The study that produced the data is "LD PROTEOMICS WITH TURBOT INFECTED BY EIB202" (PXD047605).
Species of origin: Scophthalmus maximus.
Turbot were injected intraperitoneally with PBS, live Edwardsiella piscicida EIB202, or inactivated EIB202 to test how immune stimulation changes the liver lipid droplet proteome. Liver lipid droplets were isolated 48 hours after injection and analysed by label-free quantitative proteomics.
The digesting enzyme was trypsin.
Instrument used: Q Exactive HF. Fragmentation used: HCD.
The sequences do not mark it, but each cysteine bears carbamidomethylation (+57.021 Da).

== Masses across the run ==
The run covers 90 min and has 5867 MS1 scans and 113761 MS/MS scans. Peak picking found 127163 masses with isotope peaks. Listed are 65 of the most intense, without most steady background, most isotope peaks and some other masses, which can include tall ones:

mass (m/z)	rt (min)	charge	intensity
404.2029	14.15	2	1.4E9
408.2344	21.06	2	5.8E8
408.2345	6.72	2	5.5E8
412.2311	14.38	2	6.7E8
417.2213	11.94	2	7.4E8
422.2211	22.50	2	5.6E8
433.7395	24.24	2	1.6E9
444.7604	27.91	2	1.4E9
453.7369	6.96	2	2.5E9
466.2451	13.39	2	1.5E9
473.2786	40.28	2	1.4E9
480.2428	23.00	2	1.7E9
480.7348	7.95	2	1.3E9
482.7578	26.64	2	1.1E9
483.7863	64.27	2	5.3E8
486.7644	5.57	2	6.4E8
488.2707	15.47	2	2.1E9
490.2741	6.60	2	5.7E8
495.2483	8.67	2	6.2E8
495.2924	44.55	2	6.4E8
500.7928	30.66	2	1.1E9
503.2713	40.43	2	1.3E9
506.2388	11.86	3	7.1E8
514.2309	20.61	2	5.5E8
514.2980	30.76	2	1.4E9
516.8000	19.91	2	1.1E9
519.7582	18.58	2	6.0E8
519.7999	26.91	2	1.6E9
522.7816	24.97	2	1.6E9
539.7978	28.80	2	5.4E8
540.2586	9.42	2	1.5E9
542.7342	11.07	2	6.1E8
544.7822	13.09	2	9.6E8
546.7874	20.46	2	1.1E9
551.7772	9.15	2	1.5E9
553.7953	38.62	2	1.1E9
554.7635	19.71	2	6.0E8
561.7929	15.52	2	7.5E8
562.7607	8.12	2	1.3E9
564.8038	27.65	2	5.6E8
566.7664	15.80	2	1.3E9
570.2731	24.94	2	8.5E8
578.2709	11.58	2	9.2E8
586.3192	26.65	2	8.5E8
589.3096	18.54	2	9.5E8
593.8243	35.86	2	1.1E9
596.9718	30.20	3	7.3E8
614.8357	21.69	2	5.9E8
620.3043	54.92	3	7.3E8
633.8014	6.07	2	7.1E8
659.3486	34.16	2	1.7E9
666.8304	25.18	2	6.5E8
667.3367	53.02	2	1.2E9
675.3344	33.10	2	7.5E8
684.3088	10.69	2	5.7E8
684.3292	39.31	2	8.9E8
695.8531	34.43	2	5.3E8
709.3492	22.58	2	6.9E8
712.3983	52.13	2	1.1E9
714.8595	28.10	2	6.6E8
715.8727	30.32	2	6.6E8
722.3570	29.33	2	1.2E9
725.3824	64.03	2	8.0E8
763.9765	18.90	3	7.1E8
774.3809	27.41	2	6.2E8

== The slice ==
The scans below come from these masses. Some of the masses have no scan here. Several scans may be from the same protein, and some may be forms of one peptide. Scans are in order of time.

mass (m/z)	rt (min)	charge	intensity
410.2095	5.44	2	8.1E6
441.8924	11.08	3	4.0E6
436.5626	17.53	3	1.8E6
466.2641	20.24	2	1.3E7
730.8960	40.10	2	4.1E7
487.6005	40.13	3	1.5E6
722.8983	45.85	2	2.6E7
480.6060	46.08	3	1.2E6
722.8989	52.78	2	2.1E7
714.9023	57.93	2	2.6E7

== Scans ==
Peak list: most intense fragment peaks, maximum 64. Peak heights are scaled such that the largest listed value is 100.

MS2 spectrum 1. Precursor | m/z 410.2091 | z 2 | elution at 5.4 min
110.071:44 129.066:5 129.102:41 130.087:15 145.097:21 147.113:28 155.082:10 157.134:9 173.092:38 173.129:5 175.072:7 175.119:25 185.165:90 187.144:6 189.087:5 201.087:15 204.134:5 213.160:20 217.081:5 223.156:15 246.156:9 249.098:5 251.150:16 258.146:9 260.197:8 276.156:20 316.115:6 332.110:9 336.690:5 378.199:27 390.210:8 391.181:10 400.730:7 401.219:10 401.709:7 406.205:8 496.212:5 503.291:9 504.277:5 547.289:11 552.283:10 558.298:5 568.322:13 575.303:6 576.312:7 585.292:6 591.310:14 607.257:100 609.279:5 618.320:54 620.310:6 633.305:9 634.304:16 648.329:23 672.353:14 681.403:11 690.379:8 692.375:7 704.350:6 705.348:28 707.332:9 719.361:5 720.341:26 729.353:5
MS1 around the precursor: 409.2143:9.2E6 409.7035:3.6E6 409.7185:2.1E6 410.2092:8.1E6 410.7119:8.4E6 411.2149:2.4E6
Ion assignments:
ion	m/z
y1 +K	147.113
y2 +E	276.156
y3 +D	391.181
y5 +SE	607.257
y6 +I	720.341
b2 +VI	213.160
y1-H2O	129.102
y1-NH3	130.087
y2-H2O	258.146
a2	185.165
int. SED	332.110
Best match: VISEDEK 95%
Source protein: 60S ribosomal protein L13 (rpl13, A0A2U9BCE2)

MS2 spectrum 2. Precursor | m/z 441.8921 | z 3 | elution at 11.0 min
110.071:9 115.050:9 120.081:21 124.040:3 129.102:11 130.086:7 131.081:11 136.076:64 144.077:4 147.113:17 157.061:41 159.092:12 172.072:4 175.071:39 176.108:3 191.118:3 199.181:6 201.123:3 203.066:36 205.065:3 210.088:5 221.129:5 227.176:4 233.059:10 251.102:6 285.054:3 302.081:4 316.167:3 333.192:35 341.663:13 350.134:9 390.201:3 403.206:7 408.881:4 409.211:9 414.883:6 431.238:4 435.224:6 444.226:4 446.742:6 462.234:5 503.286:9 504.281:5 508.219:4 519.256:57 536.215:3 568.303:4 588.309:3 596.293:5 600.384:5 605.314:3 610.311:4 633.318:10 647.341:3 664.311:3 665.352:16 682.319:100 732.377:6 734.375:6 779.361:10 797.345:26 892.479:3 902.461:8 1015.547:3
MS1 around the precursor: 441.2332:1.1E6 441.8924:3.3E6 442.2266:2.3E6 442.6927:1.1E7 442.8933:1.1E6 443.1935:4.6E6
Ion assignments:
ion	m/z
y1 +K	147.113
y3 +FH	431.238
y4 +H	568.303
y5 +P	665.352
y6 2+ +N	390.201
y7 +L	892.479
y7 2+	446.742
y8 2+ +L	503.286
y10 2+ +GM[+15.9949]	605.314
b2 +NG	172.072
y1-H2O	129.102
y1-NH3	130.086
b3-NH3	302.081
a2	144.077
imm H	110.071
imm F	120.081
Best match: NGM[+15.9949]LLNPHFHK 99%
Source protein: 60S ribosomal protein L13 (rpl13, A0A2U9BCE2)
Probable second peptide in the scan: SDYGEWK (2+), giving b2 203.066, y2 333.192, y3 462.234, y4 519.256, y5 682.319, y6 797.345

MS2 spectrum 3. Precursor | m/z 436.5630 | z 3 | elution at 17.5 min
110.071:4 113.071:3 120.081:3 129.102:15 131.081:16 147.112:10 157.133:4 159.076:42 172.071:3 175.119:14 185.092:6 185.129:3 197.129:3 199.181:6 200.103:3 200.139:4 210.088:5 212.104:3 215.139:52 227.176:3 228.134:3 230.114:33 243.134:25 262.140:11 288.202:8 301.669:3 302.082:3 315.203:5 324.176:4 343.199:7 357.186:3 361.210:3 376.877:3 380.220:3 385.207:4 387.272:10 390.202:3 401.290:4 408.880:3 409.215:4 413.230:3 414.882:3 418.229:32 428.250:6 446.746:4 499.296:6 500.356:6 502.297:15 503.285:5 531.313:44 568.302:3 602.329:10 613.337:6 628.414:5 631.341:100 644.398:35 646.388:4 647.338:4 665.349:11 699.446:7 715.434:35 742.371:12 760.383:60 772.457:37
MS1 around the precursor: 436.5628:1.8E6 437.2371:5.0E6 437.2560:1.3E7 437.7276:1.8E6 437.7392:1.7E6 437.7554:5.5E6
Compared with scan 2, the neutral mass is about 15.99 Da lighter. Recurring here: scan 2's b2, y1, y4, y5, y6 2+, y7 2+ and y8 2+.
Ion assignments:
ion	m/z
y1 +K	147.112
y4 +HFH	568.302
y5 +P	665.349
y6 2+ +N	390.202
y7 2+ +L	446.746
y8 2+ +L	503.285
b2 +NG	172.071
y1-H2O	129.102
y3-H2O	413.230
imm H	110.071
imm F	120.081
Best match: NGMLLNPHFHK 90%
Source protein: 60S ribosomal protein L13 (rpl13, A0A2U9BCE2)
Probable second peptide in the scan: TGALIGVDK (2+), giving b2 159.076, b3 230.114, y2 262.140, b4 343.199, y3 361.210, y4 418.229, y5 531.313, y6 644.398, y7 715.434, y8 772.457

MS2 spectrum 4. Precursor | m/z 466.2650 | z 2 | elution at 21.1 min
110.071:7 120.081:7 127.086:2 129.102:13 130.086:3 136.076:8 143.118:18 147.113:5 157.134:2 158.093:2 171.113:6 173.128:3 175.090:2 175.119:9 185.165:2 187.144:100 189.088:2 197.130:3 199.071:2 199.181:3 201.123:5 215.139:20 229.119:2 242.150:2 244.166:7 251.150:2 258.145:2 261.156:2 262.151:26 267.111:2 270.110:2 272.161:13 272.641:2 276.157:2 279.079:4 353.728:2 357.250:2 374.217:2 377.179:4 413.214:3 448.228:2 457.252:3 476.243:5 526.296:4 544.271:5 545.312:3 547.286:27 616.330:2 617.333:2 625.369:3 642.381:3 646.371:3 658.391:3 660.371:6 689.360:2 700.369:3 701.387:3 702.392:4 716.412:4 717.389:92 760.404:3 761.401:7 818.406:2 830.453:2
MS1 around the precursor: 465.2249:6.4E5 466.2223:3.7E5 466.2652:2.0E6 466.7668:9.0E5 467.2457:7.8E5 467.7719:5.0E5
Ion assignments:
ion	m/z
y1 +R	175.119
y2 +S	262.151
y3 +D	377.179
y4 +V	476.243
y5 +A	547.286
y6 +I	660.371
y7 +G	717.389
b2 +TI	215.139
b3 +G	272.161
y1-NH3	158.093
y7-NH3	700.369
b2-H2O	197.130
a2	187.144
a3	244.166
int. IG-CO	143.118
int. IG	171.113
int. GIA	242.150
Best match: TIGIAVDSR 99%
Source protein: 60S ribosomal protein L13 (rpl13, A0A2U9BCE2)

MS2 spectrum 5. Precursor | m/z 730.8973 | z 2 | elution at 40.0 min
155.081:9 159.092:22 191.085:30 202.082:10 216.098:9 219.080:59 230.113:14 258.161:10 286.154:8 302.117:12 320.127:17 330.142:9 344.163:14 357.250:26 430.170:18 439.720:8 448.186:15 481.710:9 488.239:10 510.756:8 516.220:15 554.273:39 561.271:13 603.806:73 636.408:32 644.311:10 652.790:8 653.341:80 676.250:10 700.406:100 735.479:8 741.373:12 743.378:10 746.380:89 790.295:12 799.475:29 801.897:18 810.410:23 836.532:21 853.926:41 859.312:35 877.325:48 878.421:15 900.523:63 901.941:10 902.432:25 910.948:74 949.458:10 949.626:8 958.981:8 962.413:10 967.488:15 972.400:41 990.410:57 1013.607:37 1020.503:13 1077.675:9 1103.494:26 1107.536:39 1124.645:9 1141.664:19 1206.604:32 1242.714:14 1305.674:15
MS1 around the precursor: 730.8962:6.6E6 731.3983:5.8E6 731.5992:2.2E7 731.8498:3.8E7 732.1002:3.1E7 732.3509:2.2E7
Ion assignments:
ion	m/z
y3 +PIK	357.250
y6 +PVM[+15.9949]	700.406
y7 +V	799.475
y8 +T	900.523
y9 +L	1013.607
y10 +Q	1141.664
y11 +T	1242.714
b2 +M[+15.9949]A	219.080
b3 +T	320.127
b4 +Q	448.186
b5 +L	561.271
y6-CH4SO	636.408
y7-CH4SO	735.479
y10-NH3	1124.645
b2-CH4SO	155.081
b3-H2O	302.117
b6-H2O	644.311
b7-H2O	743.378
a2	191.085
int. PVM[+15.9949]	344.163
Best match: M[+15.9949]ATQLTVPVM[+15.9949]PIK 99%
Source protein: 60S ribosomal protein L13 (rpl13, A0A2U9BCE2)

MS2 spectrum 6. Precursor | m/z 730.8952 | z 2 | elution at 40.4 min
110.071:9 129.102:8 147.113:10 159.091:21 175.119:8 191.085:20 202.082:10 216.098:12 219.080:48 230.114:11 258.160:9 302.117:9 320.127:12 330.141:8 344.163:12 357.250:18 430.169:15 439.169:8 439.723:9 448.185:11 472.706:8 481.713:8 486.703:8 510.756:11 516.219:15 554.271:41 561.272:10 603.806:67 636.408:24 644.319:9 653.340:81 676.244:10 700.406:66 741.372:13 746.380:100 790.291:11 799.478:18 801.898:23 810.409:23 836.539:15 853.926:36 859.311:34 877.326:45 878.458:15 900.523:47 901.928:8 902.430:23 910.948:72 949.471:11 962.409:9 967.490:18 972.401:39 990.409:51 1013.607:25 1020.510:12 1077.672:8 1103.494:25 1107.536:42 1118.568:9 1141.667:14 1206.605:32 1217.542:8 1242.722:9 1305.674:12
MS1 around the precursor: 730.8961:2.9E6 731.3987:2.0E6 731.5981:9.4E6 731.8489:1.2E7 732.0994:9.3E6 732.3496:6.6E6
The same precursor as scan 5 and at about the same time. Shared peaks include scan 5's b5, y3, y6, y7, y8, y9, y10 and y11.
Ion assignments:
ion	m/z
y1 +K	147.113
y3 +PI	357.250
y6 +PVM[+15.9949]	700.406
y7 +V	799.478
y8 +T	900.523
y9 +L	1013.607
y10 +Q	1141.667
y11 +T	1242.722
b2 +M[+15.9949]A	219.080
b3 +T	320.127
b4 +Q	448.185
b5 +L	561.272
y1-H2O	129.102
y6-CH4SO	636.408
y10-CH4SO	1077.672
b3-H2O	302.117
a2	191.085
int. PVM[+15.9949]	344.163
Best match: M[+15.9949]ATQLTVPVM[+15.9949]PIK 99%
Source protein: 60S ribosomal protein L13 (rpl13, A0A2U9BCE2)

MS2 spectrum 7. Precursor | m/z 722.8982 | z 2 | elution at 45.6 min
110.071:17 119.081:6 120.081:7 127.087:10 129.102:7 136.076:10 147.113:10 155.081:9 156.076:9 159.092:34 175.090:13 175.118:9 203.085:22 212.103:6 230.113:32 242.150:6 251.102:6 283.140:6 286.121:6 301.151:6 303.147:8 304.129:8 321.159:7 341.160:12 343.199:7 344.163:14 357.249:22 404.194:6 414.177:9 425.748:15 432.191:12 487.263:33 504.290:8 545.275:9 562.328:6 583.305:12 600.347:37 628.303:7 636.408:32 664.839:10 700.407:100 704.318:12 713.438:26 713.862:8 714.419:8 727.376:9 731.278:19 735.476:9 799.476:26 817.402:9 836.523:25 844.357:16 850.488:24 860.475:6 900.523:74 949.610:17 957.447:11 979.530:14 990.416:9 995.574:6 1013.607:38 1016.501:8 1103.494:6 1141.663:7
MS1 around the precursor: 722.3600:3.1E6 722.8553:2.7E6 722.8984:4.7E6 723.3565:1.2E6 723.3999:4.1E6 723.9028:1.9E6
Against scan 6, the neutral mass is about 15.99 Da lighter. The peaks in common include scan 6's y1, y3, y6, y7, y8, y9 and y10. Shifted by that mass: scan 6's b2 to 203.085, b4 to 432.191, b5 to 545.275.
Ion assignments:
ion	m/z
y1 +K	147.113
y3 +PI	357.249
y4 +M[+15.9949]	504.290
y6 +PV	700.407
y7 +V	799.476
y8 +T	900.523
y9 +L	1013.607
y10 +Q	1141.663
b2 +MA	203.085
b4 +TQ	432.191
b5 +L	545.275
y1-H2O	129.102
y4-NH3	487.263
y6-CH4SO	636.408
y7-CH4SO	735.476
y8-CH4SO	836.523
y9-CH4SO	949.610
y10-H2O 2+	562.328
b3-H2O	286.121
b4-H2O	414.177
b7-H2O	727.376
a2	175.090
a4	404.194
int. TQ-H2O	212.103
int. TQ	230.113
int. QL	242.150
int. ATQ-H2O	283.140
int. ATQ	301.151
int. TQL	343.199
int. PVM[+15.9949]	344.163
Best match: MATQLTVPVM[+15.9949]PIK 99%
Source protein: 60S ribosomal protein L13 (rpl13, A0A2U9BCE2)

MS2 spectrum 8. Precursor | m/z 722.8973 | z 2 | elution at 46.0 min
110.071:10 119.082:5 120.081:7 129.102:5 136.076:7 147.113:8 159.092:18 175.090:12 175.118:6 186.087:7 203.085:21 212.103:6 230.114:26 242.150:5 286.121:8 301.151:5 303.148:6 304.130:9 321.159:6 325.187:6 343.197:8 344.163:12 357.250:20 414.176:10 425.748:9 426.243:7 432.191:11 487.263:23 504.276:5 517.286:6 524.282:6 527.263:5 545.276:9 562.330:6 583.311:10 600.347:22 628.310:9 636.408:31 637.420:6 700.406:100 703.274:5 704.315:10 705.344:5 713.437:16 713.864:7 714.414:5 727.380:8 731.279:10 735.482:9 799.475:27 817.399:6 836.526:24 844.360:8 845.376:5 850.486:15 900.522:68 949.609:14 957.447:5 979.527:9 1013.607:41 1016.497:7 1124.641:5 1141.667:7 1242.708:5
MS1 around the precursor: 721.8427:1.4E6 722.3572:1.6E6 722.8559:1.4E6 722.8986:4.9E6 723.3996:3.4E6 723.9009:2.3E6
The same precursor as scan 7 and at about the same time. The peaks in common include scan 7's b5, y1, y3, y6, y7, y8, y9 and y10.
Ion assignments:
ion	m/z
y1 +K	147.113
y3 +PI	357.250
y6 +PVM[+15.9949]	700.406
y7 +V	799.475
y8 +T	900.522
y9 +L	1013.607
y10 +Q	1141.667
y11 +T	1242.708
b2 +MA	203.085
b3 +T	304.130
b4 +Q	432.191
b5 +L	545.276
y1-H2O	129.102
y4-NH3	487.263
y6-CH4SO	636.408
y8-CH4SO	836.526
y9-CH4SO	949.609
y10-NH3	1124.641
y10-H2O 2+	562.330
b3-H2O	286.121
b5-H2O	527.263
b6-H2O	628.310
b7-H2O	727.380
a2	175.090
int. TQ-H2O	212.103
int. TQ	230.114
int. QL	242.150
int. ATQ	301.151
int. TQL-H2O	325.187
int. TQL	343.197
int. PVM[+15.9949]	344.163
Best match: MATQLTVPVM[+15.9949]PIK 99%
Source protein: 60S ribosomal protein L13 (rpl13, A0A2U9BCE2)

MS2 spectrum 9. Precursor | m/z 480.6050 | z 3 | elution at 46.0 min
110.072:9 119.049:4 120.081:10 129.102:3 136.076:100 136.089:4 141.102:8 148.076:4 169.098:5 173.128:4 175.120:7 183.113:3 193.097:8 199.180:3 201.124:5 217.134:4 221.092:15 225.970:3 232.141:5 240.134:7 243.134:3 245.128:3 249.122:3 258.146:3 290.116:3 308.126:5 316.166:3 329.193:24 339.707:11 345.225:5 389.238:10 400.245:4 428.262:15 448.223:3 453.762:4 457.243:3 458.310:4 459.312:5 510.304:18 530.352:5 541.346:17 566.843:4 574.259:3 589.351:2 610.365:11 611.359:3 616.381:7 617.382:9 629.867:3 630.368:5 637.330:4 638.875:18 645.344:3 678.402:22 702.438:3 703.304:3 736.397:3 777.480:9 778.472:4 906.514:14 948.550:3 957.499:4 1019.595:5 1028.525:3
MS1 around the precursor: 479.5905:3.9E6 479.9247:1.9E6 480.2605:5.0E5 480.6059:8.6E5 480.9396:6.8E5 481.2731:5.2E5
Ion assignments:
ion	m/z
y1 +R	175.120
y2 +G	232.141
y3 +P	329.193
y4 +V	428.262
y5 +L	541.346
y6 +H	678.402
y6 2+	339.707
y7 +V	777.480
y7 2+	389.238
y8 +E	906.514
y8 2+	453.762
y9 +I	1019.595
y9 2+	510.304
y10 2+ +L	566.843
y11 2+ +S	610.365
y12 2+ +G	638.875
b2 +YG	221.092
b3 +S	308.126
y12-H2O 2+	629.867
y12-NH3 2+	630.368
b3-H2O	290.116
a2	193.097
int. SL-CO	173.128
int. SL-H2O	183.113
int. SL	201.124
int. GSL-H2O	240.134
int. IE	243.134
int. GSL	258.146
imm H	110.072
imm Y	136.076
Best match: YGSLIEVHLVPGR 99%
Source protein: RRM domain-containing protein (rbm45, A0A6A4S9K6)

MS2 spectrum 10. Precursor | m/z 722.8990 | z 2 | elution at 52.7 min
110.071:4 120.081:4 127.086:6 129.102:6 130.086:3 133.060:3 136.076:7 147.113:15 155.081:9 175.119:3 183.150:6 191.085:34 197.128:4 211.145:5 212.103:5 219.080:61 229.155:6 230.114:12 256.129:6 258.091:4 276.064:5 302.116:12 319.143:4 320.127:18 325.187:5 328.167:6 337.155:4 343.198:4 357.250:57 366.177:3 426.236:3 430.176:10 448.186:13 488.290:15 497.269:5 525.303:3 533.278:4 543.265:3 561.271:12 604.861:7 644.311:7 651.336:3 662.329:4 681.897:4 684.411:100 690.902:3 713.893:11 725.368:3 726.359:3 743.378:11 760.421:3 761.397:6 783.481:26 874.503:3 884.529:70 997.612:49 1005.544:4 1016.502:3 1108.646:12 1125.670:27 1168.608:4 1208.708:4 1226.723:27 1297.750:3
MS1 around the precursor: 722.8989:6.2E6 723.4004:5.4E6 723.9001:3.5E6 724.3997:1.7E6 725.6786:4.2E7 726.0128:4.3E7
Relative to scan 6, this peptide measures about 15.99 Da lighter. Recurring here: that scan's b2, b3, b4, b5, y1 and y3. Moved by the same mass: scan 6's y6 to 684.411, y7 to 783.481, y8 to 884.529, y9 to 997.612, y10 to 1125.670.
Ion assignments:
ion	m/z
y1 +K	147.113
y3 +PI	357.250
y4 +M	488.290
y6 +PV	684.411
y7 +V	783.481
y8 +T	884.529
y9 +L	997.612
y10 +Q	1125.670
y11 +T	1226.723
y12 +A	1297.750
b2 +M[+15.9949]A	219.080
b3 +T	320.127
b4 +Q	448.186
b5 +L	561.271
y1-H2O	129.102
y1-NH3	130.086
y10-NH3	1108.646
y11-H2O	1208.708
y11-H2O 2+	604.861
b2-CH4SO	155.081
b3-CH4SO	256.129
b3-H2O	302.116
b4-H2O	430.176
b5-CH4SO	497.269
b5-H2O	543.265
b6-H2O	644.311
b7-H2O	743.378
a2	191.085
a5	533.278
prec-CH4SO 2+	690.902
prec-H2O 2+	713.893
int. PI-CO	183.150
int. VP	197.128
int. PI	211.145
int. TQ-H2O	212.103
int. TQ	230.114
int. TQL-H2O	325.187
int. PVM	328.167
int. TQL	343.198
Best match: M[+15.9949]ATQLTVPVMPIK 99%
Source protein: 60S ribosomal protein L13 (rpl13, A0A2U9BCE2)

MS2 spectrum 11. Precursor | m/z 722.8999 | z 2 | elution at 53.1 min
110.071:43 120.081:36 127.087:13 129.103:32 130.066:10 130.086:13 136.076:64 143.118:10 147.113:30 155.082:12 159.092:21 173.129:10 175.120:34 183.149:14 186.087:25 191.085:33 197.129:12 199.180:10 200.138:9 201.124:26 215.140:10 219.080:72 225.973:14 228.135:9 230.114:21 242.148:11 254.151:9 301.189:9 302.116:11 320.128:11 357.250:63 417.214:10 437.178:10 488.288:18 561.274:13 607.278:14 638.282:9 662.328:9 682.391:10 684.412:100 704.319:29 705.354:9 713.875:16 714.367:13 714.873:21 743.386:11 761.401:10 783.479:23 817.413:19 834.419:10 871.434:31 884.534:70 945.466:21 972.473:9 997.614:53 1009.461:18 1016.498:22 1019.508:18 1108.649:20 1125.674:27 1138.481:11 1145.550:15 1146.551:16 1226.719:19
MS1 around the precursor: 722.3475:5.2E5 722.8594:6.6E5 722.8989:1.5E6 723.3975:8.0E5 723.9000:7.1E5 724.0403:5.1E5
Same precursor as scan 10 and at about the same time. Recurring here: scan 10's y3, y4, y6, y7, y8, y9, y10 and y11.
Ion assignments:
ion	m/z
y1 +K	147.113
y3 +PI	357.250
y4 +M	488.288
y6 +PV	684.412
y7 +V	783.479
y8 +T	884.534
y9 +L	997.614
y10 +Q	1125.674
y11 +T	1226.719
b2 +M[+15.9949]A	219.080
b3 +T	320.128
b5 +QL	561.274
b6 +T	662.328
y1-H2O	129.103
y1-NH3	130.086
y10-NH3	1108.649
b2-CH4SO	155.082
b3-H2O	302.116
b7-H2O	743.386
a2	191.085
int. TV-CO	173.129
int. VP	197.129
int. TV	201.124
int. LT	215.140
int. TQ	230.114
int. QL	242.148
Best match: M[+15.9949]ATQLTVPVMPIK 99%
Source protein: 60S ribosomal protein L13 (rpl13, A0A2U9BCE2)

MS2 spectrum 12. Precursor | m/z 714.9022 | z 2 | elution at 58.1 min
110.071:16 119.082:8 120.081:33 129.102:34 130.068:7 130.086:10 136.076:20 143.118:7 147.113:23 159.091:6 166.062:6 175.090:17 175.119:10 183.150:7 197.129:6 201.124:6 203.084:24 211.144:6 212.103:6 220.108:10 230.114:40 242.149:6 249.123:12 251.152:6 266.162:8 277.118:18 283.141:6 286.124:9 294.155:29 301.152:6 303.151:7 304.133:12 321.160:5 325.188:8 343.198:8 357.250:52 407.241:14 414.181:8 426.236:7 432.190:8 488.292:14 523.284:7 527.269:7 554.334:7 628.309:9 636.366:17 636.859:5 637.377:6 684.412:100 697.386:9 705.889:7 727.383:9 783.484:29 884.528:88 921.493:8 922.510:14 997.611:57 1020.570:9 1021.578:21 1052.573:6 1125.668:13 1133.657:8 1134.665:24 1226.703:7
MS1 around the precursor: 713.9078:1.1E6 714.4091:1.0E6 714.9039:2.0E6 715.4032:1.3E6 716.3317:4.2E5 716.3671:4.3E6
Compared with scan 8, this peptide measures about 15.99 Da lighter. Shared peaks include scan 8's b2, b3, b4, y1 and y3. Shifted by that mass: scan 8's y6 to 684.412, y7 to 783.484, y8 to 884.528, y9 to 997.611, y10 to 1125.668.
Ion assignments:
ion	m/z
y1 +K	147.113
y3 +PI	357.250
y4 +M	488.292
y6 +PV	684.412
y7 +V	783.484
y8 +T	884.528
y9 +L	997.611
y10 +Q	1125.668
b2 +MA	203.084
b3 +T	304.133
b4 +Q	432.190
y1-H2O	129.102
y1-NH3	130.086
y10-H2O 2+	554.334
b3-H2O	286.124
b4-H2O	414.181
b5-H2O	527.269
b6-H2O	628.309
b7-H2O	727.383
a2	175.090
prec-H2O 2+	705.889
int. PI-CO	183.150
int. VP	197.129
int. TV	201.124
int. PI	211.144
int. TQ-H2O	212.103
int. TQ	230.114
int. QL	242.149
int. ATQ-H2O	283.141
int. ATQ	301.152
int. TQL-H2O	325.188
int. TQL	343.198
Best match: MATQLTVPVMPIK 99%
Source protein: 60S ribosomal protein L13 (rpl13, A0A2U9BCE2)

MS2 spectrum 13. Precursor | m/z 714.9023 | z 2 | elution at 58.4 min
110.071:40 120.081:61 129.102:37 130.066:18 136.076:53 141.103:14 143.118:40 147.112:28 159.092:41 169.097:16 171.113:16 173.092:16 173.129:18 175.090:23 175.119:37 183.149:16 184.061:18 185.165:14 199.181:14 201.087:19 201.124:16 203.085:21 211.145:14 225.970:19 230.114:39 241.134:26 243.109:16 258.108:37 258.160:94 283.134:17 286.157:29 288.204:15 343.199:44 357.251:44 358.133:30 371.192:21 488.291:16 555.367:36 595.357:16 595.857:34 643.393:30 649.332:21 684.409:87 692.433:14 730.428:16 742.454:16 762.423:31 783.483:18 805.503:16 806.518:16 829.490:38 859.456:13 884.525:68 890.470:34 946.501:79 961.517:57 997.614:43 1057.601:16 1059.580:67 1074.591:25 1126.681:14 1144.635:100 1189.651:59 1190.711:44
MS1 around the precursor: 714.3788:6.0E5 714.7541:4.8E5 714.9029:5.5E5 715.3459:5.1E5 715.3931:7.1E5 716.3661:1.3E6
The same precursor as scan 12 and at about the same time. The peaks in common include that scan's b2, y1, y3, y4, y6, y7, y8 and y9.
Ion assignments:
ion	m/z
y1 +K	147.112
y3 +PI	357.251
y4 +M	488.291
y6 +PV	684.409
y7 +V	783.483
y8 +T	884.525
y9 +L	997.614
b2 +MA	203.085
y1-H2O	129.102
a2	175.090
Best match: MATQLTVPVMPIK 99%
Source protein: 60S ribosomal protein L13 (rpl13, A0A2U9BCE2)

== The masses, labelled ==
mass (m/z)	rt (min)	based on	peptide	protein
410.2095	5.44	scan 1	VISEDEK	rpl13
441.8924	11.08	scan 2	NGM[+15.9949]LLNPHFHK	rpl13
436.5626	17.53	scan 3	NGMLLNPHFHK	rpl13
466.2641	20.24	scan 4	TIGIAVDSR	rpl13
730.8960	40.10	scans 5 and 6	M[+15.9949]ATQLTVPVM[+15.9949]PIK	rpl13
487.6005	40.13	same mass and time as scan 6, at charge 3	M[+15.9949]ATQLTVPVM[+15.9949]PIK	rpl13
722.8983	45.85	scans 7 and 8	MATQLTVPVM[+15.9949]PIK	rpl13
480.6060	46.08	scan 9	YGSLIEVHLVPGR	rbm45
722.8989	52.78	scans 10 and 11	M[+15.9949]ATQLTVPVMPIK	rpl13
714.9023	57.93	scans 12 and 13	MATQLTVPVMPIK	rpl13

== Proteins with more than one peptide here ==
- Scans 1, 2, 3, 4, 5, 6, 7, 8, 10, 11, 12 and 13: 4 peptides of 60S ribosomal protein L13 (rpl13, A0A2U9BCE2). These scans cover residues 6-16, 93-101, 146-158 and 168-174 of its 211 residues.